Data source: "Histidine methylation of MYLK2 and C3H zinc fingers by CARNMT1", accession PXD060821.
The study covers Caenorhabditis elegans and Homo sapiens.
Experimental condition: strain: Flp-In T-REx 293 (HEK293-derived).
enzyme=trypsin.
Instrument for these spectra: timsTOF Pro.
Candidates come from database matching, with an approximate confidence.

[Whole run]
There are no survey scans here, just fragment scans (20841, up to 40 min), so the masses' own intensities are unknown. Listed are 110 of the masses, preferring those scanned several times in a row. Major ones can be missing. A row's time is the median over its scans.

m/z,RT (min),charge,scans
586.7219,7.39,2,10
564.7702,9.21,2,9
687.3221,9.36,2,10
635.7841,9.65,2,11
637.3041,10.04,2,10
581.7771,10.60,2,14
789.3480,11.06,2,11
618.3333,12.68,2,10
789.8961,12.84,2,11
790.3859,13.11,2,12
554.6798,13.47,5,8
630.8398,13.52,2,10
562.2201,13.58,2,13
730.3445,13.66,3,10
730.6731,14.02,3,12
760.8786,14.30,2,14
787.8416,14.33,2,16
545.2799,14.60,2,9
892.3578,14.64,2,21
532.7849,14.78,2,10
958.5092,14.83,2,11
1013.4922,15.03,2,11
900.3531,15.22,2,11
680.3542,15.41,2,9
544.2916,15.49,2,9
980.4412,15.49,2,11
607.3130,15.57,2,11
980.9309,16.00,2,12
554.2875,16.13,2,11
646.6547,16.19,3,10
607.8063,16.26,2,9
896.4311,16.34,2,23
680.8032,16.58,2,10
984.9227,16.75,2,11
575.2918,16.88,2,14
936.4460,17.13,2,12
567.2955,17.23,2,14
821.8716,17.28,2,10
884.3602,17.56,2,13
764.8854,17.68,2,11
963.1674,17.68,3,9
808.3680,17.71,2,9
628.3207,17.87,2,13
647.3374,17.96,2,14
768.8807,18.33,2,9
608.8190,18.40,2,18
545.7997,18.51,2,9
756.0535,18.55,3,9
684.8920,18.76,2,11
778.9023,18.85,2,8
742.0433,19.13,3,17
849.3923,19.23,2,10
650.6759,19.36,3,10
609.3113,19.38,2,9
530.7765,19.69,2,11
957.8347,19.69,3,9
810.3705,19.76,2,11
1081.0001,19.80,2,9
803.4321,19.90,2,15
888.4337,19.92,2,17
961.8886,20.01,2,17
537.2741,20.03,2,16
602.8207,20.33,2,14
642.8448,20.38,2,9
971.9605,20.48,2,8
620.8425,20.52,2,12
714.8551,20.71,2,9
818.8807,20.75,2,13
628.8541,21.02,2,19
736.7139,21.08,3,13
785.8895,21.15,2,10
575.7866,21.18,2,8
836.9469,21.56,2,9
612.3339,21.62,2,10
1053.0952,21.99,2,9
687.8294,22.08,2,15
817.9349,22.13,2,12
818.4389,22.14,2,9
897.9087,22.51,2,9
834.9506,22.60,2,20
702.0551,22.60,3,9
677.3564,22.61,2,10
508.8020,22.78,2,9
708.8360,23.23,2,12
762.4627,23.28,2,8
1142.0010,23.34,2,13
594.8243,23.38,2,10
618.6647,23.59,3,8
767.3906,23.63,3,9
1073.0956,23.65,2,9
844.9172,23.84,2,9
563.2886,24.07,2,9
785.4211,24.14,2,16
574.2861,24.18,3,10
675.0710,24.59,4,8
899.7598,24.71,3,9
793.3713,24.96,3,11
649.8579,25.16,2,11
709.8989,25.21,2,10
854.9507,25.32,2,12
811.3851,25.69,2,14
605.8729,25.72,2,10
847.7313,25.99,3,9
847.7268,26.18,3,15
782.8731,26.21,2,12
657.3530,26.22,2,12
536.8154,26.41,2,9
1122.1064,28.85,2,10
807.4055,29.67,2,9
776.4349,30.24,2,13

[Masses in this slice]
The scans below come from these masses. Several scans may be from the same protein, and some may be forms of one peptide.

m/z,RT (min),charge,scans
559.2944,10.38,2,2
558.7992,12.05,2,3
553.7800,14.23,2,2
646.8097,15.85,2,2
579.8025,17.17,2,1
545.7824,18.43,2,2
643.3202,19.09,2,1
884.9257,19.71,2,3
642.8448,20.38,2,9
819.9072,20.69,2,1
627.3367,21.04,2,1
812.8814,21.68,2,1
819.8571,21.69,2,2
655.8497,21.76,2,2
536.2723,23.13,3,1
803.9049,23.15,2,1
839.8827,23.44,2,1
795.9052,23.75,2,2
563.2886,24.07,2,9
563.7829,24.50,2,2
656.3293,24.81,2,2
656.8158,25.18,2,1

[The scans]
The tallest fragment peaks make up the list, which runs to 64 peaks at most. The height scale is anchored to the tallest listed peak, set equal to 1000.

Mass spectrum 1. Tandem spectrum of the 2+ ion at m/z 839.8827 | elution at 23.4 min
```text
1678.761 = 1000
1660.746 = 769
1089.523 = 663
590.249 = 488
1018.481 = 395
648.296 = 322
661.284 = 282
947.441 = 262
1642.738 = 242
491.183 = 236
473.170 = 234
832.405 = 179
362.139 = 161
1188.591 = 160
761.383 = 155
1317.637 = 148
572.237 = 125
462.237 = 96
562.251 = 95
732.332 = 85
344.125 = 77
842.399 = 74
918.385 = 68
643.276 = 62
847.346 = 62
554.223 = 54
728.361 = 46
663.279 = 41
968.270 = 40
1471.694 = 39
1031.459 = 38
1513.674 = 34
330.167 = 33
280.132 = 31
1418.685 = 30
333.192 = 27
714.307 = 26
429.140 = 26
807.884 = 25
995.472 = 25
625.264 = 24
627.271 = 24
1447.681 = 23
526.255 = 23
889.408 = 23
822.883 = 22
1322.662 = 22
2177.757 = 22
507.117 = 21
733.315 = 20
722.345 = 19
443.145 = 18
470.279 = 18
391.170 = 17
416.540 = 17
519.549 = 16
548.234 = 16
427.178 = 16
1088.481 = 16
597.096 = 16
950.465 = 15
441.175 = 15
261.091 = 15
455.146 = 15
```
Peptide matches:
1. [Acetyl]-M[Oxidation]ATEVAADALGEEWK | strong
Assignments: 1678.761 precursor, 1089.523 y10, 590.249 b5, 1018.481 y9, 648.296 y5, 661.284 b6, 947.441 y8, 491.183 b4, 473.170 b4-H2O, 832.405 y7, 362.139 b3, 1188.591 y11, 761.383 y6, 1317.637 y12, 572.237 b5-H2O, 462.237 y3, 562.251 a5, 732.332 b7, 344.125 b3-H2O, 918.385 b9, 643.276 b6-H2O, 847.346 b8, 1471.694 y14-H2O, 1031.459 b10, 330.167 internal TEV, 1418.685 y13, 333.192 y2, 714.307 b7-H2O, 807.884 precursor-CH4SO(2+), 1088.481 b11, 261.091 b2

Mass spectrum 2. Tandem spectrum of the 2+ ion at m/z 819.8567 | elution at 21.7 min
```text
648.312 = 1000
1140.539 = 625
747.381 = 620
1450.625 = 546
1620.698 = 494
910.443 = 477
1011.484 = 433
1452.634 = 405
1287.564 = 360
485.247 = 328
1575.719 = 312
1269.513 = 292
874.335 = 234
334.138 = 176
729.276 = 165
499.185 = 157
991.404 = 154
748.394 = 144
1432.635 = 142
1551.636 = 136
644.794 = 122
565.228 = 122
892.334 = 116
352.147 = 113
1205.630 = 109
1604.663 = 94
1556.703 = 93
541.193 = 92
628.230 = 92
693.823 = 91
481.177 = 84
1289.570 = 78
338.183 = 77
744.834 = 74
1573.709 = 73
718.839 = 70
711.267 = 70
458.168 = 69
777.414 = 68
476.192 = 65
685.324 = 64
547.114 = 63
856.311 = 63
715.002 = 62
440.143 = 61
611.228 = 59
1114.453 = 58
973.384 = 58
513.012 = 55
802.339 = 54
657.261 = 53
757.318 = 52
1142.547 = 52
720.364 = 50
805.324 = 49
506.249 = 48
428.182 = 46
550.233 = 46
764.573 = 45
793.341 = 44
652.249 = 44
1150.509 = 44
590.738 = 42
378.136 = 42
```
Peptide matches:
1. STYM[Oxidation]ETYVYFYR | very strong
Assignments: 648.312 y4, 1140.539 y8, 747.381 y5, 1450.625 y10, 910.443 y6, 1011.484 y7, 1287.564 y9, 485.247 y3, 874.335 b7-H2O, 334.138 b3-H2O, 729.276 b6, 499.185 b4, 991.404 b8, 1432.635 y10-H2O, 892.334 b7, 352.147 b3, 541.193 internal TYM[Oxidation]E, 628.230 b5, 481.177 b4-H2O, 338.183 y2, 711.267 b6-H2O, 973.384 b8-H2O, 506.249 y7(2+)

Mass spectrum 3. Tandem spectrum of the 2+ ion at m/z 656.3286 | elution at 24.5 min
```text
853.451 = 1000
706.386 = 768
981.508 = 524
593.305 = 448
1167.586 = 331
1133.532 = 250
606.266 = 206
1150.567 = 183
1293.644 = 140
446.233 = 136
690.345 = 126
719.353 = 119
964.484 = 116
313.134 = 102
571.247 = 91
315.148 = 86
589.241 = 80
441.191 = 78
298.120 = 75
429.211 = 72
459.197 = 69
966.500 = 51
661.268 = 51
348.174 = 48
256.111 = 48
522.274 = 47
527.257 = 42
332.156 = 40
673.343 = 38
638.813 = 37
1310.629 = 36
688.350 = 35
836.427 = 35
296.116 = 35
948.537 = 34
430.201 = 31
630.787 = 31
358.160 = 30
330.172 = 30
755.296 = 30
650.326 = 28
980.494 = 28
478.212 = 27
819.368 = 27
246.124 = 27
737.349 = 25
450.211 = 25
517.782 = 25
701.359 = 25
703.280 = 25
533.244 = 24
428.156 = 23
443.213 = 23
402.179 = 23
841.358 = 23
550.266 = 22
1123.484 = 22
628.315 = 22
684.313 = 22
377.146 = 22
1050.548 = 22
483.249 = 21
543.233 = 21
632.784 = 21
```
Peptide matches:
1. GSWQFLFNGQK | very strong
Assignments: 853.451 y7, 706.386 y6, 981.508 y8, 593.305 y5, 1167.586 y9, 606.266 b5, 1150.567 y9-NH3, 446.233 y4, 719.353 b6, 964.484 y8-NH3, 313.134 b3-H2O, 589.241 b5-NH3, 441.191 b4-H2O, 429.211 y4-NH3, 459.197 b4, 836.427 y7-NH3, 402.179 internal SWQ

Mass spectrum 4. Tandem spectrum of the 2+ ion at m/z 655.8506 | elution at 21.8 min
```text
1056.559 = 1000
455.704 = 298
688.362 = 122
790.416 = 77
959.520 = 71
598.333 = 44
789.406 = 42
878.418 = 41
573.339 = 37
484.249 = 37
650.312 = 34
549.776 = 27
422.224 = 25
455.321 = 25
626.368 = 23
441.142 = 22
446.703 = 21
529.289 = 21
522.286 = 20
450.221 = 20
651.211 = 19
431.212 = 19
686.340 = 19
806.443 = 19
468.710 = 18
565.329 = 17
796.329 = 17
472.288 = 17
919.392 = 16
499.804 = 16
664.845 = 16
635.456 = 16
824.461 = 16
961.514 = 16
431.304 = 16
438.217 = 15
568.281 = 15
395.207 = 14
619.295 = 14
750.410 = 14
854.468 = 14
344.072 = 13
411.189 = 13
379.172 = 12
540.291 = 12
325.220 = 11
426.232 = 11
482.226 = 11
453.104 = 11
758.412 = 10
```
Peptide matches:
1. [Delta:H(2)C(2)]-DIPGLTDTTVPR | moderate
Assignments: 1056.559 y10, 688.362 y6, 959.520 y9, 789.406 y7, 573.339 y5, 522.286 b5, 431.212 internal LTDT, 472.288 y4, 395.207 y7(2+)

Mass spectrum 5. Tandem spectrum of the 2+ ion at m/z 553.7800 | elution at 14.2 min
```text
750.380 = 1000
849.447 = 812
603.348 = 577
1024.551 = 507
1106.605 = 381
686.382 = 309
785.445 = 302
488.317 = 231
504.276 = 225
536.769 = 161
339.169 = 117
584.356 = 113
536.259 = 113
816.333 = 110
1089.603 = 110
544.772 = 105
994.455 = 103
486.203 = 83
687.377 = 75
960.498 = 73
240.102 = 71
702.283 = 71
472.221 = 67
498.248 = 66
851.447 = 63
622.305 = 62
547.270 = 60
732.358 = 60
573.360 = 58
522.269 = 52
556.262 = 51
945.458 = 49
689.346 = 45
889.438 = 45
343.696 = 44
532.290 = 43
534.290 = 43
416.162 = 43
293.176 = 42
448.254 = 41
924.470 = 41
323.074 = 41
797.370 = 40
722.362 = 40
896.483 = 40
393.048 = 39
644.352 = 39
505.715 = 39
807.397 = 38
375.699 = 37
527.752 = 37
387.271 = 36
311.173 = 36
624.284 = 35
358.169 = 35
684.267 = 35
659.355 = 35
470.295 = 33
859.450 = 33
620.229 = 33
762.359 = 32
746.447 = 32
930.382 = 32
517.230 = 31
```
Peptide matches:
1. EQVM[Oxidation]DTLVR | very strong
Assignments: 750.380 y6, 849.447 y7, 603.348 y5, 686.382 y6-CH4SO, 785.445 y7-CH4SO, 488.317 y4, 339.169 b3-H2O, 816.333 b7-NH3, 544.772 precursor-H2O(2+), 486.203 b4-H2O, 240.102 b2-H2O, 702.283 b6-H2O, 343.696 y6-CH4SO(2+), 293.176 y5-H2O(2+), 375.699 y6(2+), 387.271 y3

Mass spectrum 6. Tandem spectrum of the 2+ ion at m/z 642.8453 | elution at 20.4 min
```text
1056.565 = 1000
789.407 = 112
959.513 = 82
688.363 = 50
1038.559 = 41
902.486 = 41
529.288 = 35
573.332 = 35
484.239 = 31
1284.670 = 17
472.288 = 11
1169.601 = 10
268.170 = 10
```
Peptide matches:
1. DIPGLTDTTVPR | very strong
Assignments: 1056.565 y10, 789.407 y7, 959.513 y9, 688.363 y6, 1038.559 y10-H2O, 902.486 y8, 573.332 y5, 484.239 internal PGLTD, 1284.670 precursor, 472.288 y4

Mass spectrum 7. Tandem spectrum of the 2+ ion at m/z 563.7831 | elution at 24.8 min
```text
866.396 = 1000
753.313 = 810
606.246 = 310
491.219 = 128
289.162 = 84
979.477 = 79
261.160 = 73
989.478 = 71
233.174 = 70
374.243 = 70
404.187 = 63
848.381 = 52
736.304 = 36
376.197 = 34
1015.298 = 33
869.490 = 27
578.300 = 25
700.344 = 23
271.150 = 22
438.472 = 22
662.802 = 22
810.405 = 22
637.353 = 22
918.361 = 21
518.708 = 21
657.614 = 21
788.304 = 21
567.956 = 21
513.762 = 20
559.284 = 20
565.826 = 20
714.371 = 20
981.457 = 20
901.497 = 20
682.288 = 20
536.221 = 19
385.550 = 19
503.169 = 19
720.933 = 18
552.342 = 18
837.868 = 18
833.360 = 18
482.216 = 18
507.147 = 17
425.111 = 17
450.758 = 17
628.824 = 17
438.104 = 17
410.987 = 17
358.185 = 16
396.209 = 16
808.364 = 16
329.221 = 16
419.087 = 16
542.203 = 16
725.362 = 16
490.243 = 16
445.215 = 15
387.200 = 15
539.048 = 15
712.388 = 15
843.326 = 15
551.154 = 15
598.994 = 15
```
Peptide matches:
1. FLLFDSN[Deamidated]NR | very strong
Assignments: 866.396 y7, 753.313 y6, 606.246 y5, 491.219 y4, 289.162 y2, 979.477 y8, 261.160 b2, 374.243 b3, 404.187 y3, 848.381 y7-H2O, 271.150 y2-H2O, 490.243 y8(2+)

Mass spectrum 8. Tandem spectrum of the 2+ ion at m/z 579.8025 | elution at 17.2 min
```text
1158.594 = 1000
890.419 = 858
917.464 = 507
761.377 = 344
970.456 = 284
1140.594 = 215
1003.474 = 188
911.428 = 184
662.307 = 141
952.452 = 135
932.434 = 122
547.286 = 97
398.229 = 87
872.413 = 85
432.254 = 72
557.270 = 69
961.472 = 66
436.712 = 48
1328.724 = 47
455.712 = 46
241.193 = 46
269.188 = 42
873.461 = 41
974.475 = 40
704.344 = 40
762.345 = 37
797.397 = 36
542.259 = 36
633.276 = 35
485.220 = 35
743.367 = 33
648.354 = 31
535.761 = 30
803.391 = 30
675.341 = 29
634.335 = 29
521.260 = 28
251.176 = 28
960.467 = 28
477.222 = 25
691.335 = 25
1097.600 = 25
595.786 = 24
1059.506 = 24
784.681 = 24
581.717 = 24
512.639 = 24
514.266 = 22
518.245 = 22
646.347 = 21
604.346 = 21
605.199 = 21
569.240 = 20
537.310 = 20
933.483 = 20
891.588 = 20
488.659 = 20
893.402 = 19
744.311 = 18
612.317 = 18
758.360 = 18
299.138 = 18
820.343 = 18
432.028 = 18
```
Peptide matches:
1. [Acetyl]-LIEVDDERK | moderate
Assignments: 1158.594 precursor, 890.419 y7, 761.377 y6, 662.307 y5, 547.286 y4, 398.229 b3, 872.413 y7-H2O, 432.254 y3, 436.712 y7-H2O(2+), 241.193 a2, 269.188 b2, 743.367 y6-H2O, 251.176 b2-H2O, 612.317 b5

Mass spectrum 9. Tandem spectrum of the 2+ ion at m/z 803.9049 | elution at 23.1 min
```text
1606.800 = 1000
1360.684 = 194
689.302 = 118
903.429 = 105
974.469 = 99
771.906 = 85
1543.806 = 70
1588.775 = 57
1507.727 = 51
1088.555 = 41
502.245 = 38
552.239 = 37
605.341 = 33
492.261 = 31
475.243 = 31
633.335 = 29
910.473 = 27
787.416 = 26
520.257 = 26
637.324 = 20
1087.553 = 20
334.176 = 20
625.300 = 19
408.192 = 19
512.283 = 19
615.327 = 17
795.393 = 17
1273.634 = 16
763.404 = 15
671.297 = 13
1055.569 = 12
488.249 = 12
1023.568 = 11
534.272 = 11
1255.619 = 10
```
Peptide matches:
1. VFSWLATLHGSNM[Oxidation]K | very strong
Assignments: 1606.800 precursor, 1360.684 y12, 689.302 y6, 903.429 y8, 974.469 y9, 771.906 precursor-CH4SO(2+), 1507.727 y13, 502.245 b4-H2O, 552.239 y5, 605.341 a5, 492.261 a4, 633.335 b5, 910.473 y9-CH4SO, 787.416 b7-H2O, 520.257 b4, 637.324 y11(2+), 1087.553 y10, 334.176 b3, 625.300 y6-CH4SO, 408.192 y3, 615.327 b5-H2O, 795.393 precursor-NH3(2+), 1273.634 y11, 671.297 y6-H2O, 1055.569 b9, 488.249 y5-CH4SO, 534.272 internal FSWL, 1255.619 y11-H2O

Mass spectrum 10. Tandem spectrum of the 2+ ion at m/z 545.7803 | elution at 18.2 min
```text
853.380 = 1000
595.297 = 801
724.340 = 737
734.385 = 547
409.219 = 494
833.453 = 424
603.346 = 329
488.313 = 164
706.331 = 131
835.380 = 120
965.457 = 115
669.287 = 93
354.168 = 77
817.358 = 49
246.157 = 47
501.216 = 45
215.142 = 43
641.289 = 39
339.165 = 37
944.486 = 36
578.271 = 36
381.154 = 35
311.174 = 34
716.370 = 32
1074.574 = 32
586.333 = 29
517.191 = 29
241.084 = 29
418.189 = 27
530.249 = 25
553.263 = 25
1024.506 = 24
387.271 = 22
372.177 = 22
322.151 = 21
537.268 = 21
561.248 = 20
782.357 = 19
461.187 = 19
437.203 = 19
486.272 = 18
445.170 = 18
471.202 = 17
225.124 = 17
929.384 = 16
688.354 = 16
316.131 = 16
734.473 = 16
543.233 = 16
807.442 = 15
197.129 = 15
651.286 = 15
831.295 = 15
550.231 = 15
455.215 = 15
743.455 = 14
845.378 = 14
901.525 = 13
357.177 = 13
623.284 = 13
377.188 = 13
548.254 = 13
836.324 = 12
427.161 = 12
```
Compared with scan 5, this peptide measures about 16.00 Da lighter. Recurring here: that scan's y3, y4 and y5. Shifted by that mass: that scan's y6 to 734.385, y7 to 833.453.
Peptide matches:
1. EQVMDTLVR | very strong
Assignments: 734.385 y6, 833.453 y7, 603.346 y5, 488.313 y4, 339.165 b3-H2O, 944.486 y8-NH3, 716.370 y6-H2O, 241.084 b2-NH3, 387.271 y3, 537.268 precursor-NH3(2+), 357.177 b3

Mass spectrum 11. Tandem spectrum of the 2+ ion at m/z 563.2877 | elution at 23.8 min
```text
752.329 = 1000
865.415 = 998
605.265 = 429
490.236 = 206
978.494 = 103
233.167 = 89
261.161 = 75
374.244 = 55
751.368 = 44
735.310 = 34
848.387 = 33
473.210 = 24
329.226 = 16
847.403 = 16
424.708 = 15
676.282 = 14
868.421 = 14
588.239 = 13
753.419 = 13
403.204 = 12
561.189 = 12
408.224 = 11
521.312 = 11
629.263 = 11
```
Relative to scan 7, the neutral mass is about 0.99 Da lighter. The peaks in common include scan 7's b2 and b3. Moved by the same mass: that scan's y3 to 403.204, y4 to 490.236, y5 to 605.265, y6 to 752.329, y7 to 865.415.
Peptide matches:
1. FLLFDSNNR | very strong
Assignments: 752.329 y6, 865.415 y7, 605.265 y5, 490.236 y4, 978.494 y8, 233.167 a2, 261.161 b2, 374.244 b3, 735.310 y6-NH3, 848.387 y7-NH3, 473.210 y4-NH3, 847.403 y7-H2O, 588.239 y5-NH3, 403.204 y3, 521.312 b4

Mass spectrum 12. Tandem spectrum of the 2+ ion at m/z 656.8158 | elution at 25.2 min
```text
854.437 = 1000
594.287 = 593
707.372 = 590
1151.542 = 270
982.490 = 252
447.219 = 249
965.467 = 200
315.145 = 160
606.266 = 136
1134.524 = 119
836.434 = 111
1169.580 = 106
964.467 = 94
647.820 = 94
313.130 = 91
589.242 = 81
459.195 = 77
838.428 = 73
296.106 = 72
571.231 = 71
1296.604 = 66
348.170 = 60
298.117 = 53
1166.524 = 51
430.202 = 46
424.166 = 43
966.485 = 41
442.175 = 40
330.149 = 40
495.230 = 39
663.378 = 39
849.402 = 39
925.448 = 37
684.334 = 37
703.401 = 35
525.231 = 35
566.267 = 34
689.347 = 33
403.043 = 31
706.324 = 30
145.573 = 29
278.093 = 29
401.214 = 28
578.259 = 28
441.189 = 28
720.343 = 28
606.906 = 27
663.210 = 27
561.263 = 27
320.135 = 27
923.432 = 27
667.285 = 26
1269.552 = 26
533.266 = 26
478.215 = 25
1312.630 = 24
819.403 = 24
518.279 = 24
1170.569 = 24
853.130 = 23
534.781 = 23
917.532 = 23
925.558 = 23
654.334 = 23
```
Relative to scan 3, the neutral mass is about 0.97 Da heavier. Shared peaks include scan 3's b4 and b5. Moved by the same mass: scan 3's y4 to 447.219, y5 to 594.287, y6 to 707.372, y7 to 854.437, y8 to 982.490.
Peptide matches:
1. GSWQFLFN[Deamidated]GQK | strong
2. GSWQFLFNGQ[Deamidated]K | very weak
Too few site-determining ions to place the modification firmly.
Assignments, assuming the first: 854.437 y7, 594.287 y5, 707.372 y6, 1151.542 y9-NH3, 982.490 y8, 447.219 y4, 965.467 y8-NH3, 315.145 internal WQ, 606.266 b5, 313.130 b3-H2O, 589.242 b5-NH3, 459.195 b4, 1166.524 b10, 442.175 b4-NH3, 441.189 b4-H2O, 1312.630 precursor

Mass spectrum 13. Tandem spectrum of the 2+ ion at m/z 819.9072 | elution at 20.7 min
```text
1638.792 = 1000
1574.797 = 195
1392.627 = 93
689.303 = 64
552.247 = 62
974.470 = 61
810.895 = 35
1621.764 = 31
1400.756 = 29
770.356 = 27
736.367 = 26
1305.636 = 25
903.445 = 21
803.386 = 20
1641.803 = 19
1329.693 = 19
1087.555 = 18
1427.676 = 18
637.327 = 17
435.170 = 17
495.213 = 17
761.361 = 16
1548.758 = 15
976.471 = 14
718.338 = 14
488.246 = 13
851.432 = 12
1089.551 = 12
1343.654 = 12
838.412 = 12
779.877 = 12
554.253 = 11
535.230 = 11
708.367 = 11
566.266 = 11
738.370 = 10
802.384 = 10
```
Against scan 9, the neutral mass is about 32.00 Da heavier. The peaks in common include scan 9's y6, y8 and y9. Moved by the same mass: that scan's b9 to 1087.555, y11 to 1305.636.
Peptide matches:
1. VFSW[Dioxidation]LATLHGSNM[Oxidation]K | strong
Assignments: 1638.792 precursor, 689.303 y6, 552.247 b4, 974.470 y9, 810.895 precursor-H2O(2+), 770.356 y13(2+), 736.367 b6, 1305.636 y11, 903.445 y8, 1087.555 b9, 761.361 y13-H2O(2+), 488.246 y5-CH4SO, 708.367 a6, 738.370 y13-CH4SO(2+), 802.384 y7

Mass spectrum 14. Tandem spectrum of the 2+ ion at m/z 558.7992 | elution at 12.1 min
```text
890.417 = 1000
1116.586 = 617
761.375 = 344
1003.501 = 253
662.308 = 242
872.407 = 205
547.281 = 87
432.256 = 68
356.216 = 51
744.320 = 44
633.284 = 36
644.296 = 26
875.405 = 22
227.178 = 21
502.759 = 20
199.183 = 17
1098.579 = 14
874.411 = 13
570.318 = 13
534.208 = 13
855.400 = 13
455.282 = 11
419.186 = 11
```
Peptide matches:
1. LIEVDDERK | very strong
Assignments: 890.417 y7, 1116.586 precursor, 761.375 y6, 1003.501 y8, 662.308 y5, 872.407 y7-H2O, 547.281 y4, 432.256 y3, 356.216 b3, 644.296 y5-H2O, 455.282 b4

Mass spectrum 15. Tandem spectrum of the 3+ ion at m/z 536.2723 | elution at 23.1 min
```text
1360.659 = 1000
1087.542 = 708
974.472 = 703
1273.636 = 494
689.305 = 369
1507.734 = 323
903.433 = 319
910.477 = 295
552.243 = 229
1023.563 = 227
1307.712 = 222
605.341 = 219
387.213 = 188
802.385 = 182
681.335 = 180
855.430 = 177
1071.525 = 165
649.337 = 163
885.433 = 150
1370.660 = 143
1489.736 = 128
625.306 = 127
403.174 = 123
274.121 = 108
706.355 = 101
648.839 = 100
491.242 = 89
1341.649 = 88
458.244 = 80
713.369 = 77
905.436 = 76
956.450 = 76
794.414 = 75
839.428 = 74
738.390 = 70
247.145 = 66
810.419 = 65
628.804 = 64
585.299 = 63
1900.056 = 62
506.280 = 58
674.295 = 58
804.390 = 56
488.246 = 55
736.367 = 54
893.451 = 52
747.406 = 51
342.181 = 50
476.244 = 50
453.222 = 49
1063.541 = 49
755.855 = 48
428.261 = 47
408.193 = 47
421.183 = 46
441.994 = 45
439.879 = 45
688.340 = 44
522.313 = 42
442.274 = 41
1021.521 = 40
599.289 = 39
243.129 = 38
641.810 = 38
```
The same neutral mass as scan 9, in a different charge state and at about the same time. Shared peaks include scan 9's y5, y6, y8, y9, y10, y11, y12 and y13.
Peptide matches:
1. VFSWLATLHGSNM[Oxidation]K | very strong
Assignments: 1360.659 y12, 1087.542 y10, 974.472 y9, 1273.636 y11, 689.305 y6, 1507.734 y13, 903.433 y8, 910.477 y9-CH4SO, 552.243 y5, 1023.563 y10-CH4SO, 802.385 y7, 885.433 y8-H2O, 1489.736 y13-H2O, 625.306 y6-CH4SO, 403.174 internal FSW-H2O, 956.450 y9-H2O, 738.390 y7-CH4SO, 247.145 b2, 628.804 y11-NH3(2+), 488.246 y5-CH4SO, 408.193 y3, 421.183 internal FSW

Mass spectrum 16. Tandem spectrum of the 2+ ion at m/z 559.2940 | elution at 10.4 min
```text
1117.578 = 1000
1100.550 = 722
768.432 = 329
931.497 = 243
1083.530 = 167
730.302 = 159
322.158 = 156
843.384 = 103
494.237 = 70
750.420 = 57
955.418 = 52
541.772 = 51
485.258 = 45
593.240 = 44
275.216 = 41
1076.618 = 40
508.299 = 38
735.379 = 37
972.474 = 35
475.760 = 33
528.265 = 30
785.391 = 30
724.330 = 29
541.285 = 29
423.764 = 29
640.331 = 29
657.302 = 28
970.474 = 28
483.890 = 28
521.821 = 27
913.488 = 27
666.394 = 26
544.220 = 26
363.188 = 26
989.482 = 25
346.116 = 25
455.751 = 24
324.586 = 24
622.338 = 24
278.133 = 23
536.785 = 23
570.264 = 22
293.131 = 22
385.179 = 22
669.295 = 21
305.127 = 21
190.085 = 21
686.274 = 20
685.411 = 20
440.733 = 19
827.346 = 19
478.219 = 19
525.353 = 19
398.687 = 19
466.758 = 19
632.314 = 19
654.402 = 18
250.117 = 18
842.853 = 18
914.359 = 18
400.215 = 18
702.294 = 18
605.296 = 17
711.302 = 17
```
Peptide matches:
1. WYNEHLKK | very strong
Assignments: 768.432 y6, 931.497 y7, 730.302 b5, 322.158 a2, 843.384 b6, 494.237 internal NEHL, 750.420 y6-H2O, 593.240 b4, 913.488 y7-H2O, 544.220 internal YNEH, 525.353 y4, 654.402 y5

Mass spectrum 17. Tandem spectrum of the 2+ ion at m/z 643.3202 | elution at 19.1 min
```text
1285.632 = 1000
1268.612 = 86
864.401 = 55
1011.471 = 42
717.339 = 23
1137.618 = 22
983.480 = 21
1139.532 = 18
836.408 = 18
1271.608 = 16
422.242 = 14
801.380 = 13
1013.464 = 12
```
Peptide matches:
1. NRDVTMFFQK | strong
Assignments: 1285.632 precursor, 864.401 b7, 1011.471 b8, 717.339 b6, 983.480 a8, 1139.532 b9, 836.408 a7, 422.242 y3

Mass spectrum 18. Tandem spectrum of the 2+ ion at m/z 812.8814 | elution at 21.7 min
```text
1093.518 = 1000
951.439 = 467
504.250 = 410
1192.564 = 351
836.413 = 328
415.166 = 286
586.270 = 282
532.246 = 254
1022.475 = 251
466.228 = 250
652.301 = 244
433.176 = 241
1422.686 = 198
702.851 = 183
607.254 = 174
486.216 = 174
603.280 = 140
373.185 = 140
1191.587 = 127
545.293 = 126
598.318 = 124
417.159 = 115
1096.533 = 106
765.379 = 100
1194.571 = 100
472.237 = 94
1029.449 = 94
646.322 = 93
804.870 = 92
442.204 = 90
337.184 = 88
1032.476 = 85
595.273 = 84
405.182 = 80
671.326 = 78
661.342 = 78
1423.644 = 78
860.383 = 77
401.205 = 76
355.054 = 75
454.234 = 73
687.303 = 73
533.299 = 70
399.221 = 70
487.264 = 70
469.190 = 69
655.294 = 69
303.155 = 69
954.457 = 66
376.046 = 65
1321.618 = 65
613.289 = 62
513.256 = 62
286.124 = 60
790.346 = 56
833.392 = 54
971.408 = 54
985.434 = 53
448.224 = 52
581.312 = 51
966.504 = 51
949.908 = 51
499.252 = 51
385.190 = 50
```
Peptide matches:
1. MATEVAADALGEEW[Trp->Kynurenin]K | strong
Assignments: 1093.518 y10, 951.439 y8, 504.250 a5, 1192.564 y11, 836.413 y7, 415.166 b4-H2O, 532.246 b5, 1022.475 y9, 466.228 y3, 652.301 y5, 433.176 b4, 1422.686 y13, 603.280 b6, 765.379 y6, 337.184 y2, 595.273 y4, 405.182 a4, 860.383 b9, 401.205 internal ATEV, 1321.618 y12, 286.124 b3-H2O, 448.224 y3-H2O

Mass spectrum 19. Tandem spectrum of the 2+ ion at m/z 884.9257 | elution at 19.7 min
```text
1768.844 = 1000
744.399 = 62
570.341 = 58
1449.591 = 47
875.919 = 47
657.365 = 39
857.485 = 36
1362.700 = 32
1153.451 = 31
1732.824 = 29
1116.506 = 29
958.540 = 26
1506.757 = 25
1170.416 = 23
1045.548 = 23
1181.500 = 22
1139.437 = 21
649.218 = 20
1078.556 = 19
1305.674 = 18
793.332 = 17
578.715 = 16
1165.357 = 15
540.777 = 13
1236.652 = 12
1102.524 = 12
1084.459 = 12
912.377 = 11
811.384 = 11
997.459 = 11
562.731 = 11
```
Peptide matches:
1. FDGSGPYSTLSSPQLGR | very strong
Assignments: 1768.844 precursor, 744.399 y7, 570.341 y5, 875.919 precursor-H2O(2+), 657.365 y6, 857.485 y8, 1362.700 y13, 958.540 y9, 1506.757 y15, 1045.548 y10, 1181.500 b12-H2O, 1305.674 y12, 912.377 b9, 811.384 y16(2+)

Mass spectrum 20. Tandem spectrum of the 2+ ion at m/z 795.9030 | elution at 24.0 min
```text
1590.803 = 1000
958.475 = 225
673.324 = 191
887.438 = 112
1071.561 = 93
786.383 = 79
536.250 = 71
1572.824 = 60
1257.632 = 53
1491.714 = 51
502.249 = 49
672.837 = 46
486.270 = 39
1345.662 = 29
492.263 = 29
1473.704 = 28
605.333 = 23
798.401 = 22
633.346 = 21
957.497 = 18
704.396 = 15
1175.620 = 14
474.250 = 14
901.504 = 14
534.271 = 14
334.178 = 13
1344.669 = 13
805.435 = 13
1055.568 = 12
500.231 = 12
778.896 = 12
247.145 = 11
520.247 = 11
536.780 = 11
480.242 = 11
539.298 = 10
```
Against scan 15, the neutral mass is about 16.00 Da lighter. Shared peaks include scan 15's b2. Shifted by that mass: that scan's y5 to 536.250, y7 to 786.383, y8 to 887.438, y9 to 958.475, y10 to 1071.561.
Peptide matches:
1. VFSWLATLHGSNMK | very strong
Assignments: 1590.803 precursor, 958.475 y9, 887.438 y8, 1071.561 y10, 786.383 y7, 536.250 y5, 1257.632 y11, 1491.714 y13, 502.249 b4-H2O, 672.837 y12(2+), 492.263 a4, 1473.704 y13-H2O, 633.346 b5, 534.271 internal FSWL, 334.178 b3, 1344.669 y12, 805.435 b7, 1055.568 b9, 247.145 b2, 520.247 b4

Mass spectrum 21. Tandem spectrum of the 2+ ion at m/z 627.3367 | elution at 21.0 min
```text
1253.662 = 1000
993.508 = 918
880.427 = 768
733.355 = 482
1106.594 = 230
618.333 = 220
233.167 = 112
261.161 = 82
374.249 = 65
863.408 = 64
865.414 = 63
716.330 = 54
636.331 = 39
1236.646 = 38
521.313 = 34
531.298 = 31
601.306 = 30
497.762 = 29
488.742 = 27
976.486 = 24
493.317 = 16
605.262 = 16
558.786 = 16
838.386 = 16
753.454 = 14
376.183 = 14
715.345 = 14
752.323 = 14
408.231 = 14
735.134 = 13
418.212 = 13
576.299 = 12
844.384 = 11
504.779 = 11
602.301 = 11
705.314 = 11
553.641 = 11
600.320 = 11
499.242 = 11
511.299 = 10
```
Relative to scan 11, the neutral mass is about 128.10 Da heavier. The peaks in common include scan 11's b2, b3 and b4. Moved by the same mass: that scan's y3 to 531.298 (y4 here), y4 to 618.333 (y5 here), y5 to 733.355 (y6 here), y6 to 880.427 (y7 here), y7 to 993.508 (y8 here).
Peptide matches:
1. FLLFDSNNRK | very strong
Assignments: 1253.662 precursor, 993.508 y8, 880.427 y7, 733.355 y6, 1106.594 y9, 618.333 y5, 233.167 a2, 261.161 b2, 374.249 b3, 863.408 y7-NH3, 716.330 y6-NH3, 636.331 b5, 521.313 b4, 531.298 y4, 601.306 y5-NH3, 488.742 y8-NH3(2+), 976.486 y8-NH3, 493.317 a4, 715.345 y6-H2O, 600.320 y5-H2O

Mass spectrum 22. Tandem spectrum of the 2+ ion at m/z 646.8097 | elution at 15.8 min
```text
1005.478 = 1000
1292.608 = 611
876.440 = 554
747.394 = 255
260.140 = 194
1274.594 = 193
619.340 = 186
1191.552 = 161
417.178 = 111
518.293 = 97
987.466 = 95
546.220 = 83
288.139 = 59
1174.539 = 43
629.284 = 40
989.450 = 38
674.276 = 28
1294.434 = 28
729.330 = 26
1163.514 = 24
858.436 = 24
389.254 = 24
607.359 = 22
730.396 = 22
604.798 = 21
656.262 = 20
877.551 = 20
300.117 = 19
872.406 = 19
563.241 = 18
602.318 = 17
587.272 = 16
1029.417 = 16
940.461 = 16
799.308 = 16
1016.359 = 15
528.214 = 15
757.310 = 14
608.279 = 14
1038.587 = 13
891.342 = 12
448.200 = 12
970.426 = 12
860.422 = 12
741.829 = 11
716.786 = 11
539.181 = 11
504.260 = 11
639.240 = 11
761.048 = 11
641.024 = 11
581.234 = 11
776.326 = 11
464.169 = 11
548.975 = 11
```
Peptide matches:
1. TWEEQTETLR | very strong
Assignments: 1005.478 y8, 1292.608 precursor, 876.440 y7, 747.394 y6, 260.140 a2, 619.340 y5, 1191.552 y9, 417.178 b3, 518.293 y4, 987.466 y8-H2O, 546.220 b4, 288.139 b2, 1174.539 y9-NH3, 674.276 b5, 858.436 y7-H2O, 389.254 y3, 656.262 b5-H2O, 602.318 y5-NH3, 587.272 y9-H2O(2+), 528.214 b4-H2O, 757.310 b6-H2O

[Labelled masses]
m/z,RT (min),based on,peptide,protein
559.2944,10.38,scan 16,WYNEHLKK,DIS3
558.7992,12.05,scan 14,LIEVDDERK,RPS6
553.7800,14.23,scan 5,EQVM[Oxidation]DTLVR,DNASE1L1
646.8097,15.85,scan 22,TWEEQTETLR,ULBP1
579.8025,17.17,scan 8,[Acetyl]-LIEVDDERK (uncertain),"RPS6, if the peptide is right"
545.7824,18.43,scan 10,EQVMDTLVR,DNASE1L1
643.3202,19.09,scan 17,NRDVTMFFQK,ULBP1
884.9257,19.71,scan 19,FDGSGPYSTLSSPQLGR,DNASE1L1
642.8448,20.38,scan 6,DIPGLTDTTVPR,RPS6
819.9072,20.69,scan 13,VFSW[Dioxidation]LATLHGSNM[Oxidation]K,MT-CO1
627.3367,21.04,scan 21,FLLFDSNNRK,ULBP1 (or a close relative)
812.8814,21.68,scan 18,MATEVAADALGEEW[Trp->Kynurenin]K,RPS6
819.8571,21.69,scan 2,STYM[Oxidation]ETYVYFYR,DNASE1L1
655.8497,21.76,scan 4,[Delta:H(2)C(2)]-DIPGLTDTTVPR (uncertain),"RPS6, if the peptide is right"
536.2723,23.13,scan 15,VFSWLATLHGSNM[Oxidation]K,MT-CO1
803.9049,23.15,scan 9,VFSWLATLHGSNM[Oxidation]K,MT-CO1
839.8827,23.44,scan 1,[Acetyl]-M[Oxidation]ATEVAADALGEEWK,RPS6
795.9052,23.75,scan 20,VFSWLATLHGSNMK,MT-CO1
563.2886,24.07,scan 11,FLLFDSNNR,ULBP1 (or a close relative)
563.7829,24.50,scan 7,FLLFDSN[Deamidated]NR,ULBP1 (or a close relative)
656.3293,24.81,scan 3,GSWQFLFNGQK,ULBP1
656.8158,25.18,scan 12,GSWQFLFN[Deamidated]GQK (site uncertain),ULBP1

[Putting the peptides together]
- Scans 1, 6, 14 and 18: 3 peptides of Small ribosomal subunit protein eS6 (RPS6, P62753, Homo sapiens). These scans cover residues 15-23, 32-46 and 120-131 of its 249 residues. Scans 4 and 8 may belong here too.
- Scans 2, 5, 10 and 19: 3 peptides of Deoxyribonuclease-1-like 1 (DNASE1L1, P49184, Homo sapiens). These scans cover residues 37-45 and 76-104 of its 302 residues.
- Scans 3, 7, 11, 12, 17, 21 and 22: 5 peptides of UL16-binding protein 1 (ULBP1, Q9BZM6, Homo sapiens). These scans cover residues 86-95, 137-157 and 175-184 of its 244 residues. 2 of the peptides could also come from a close relative.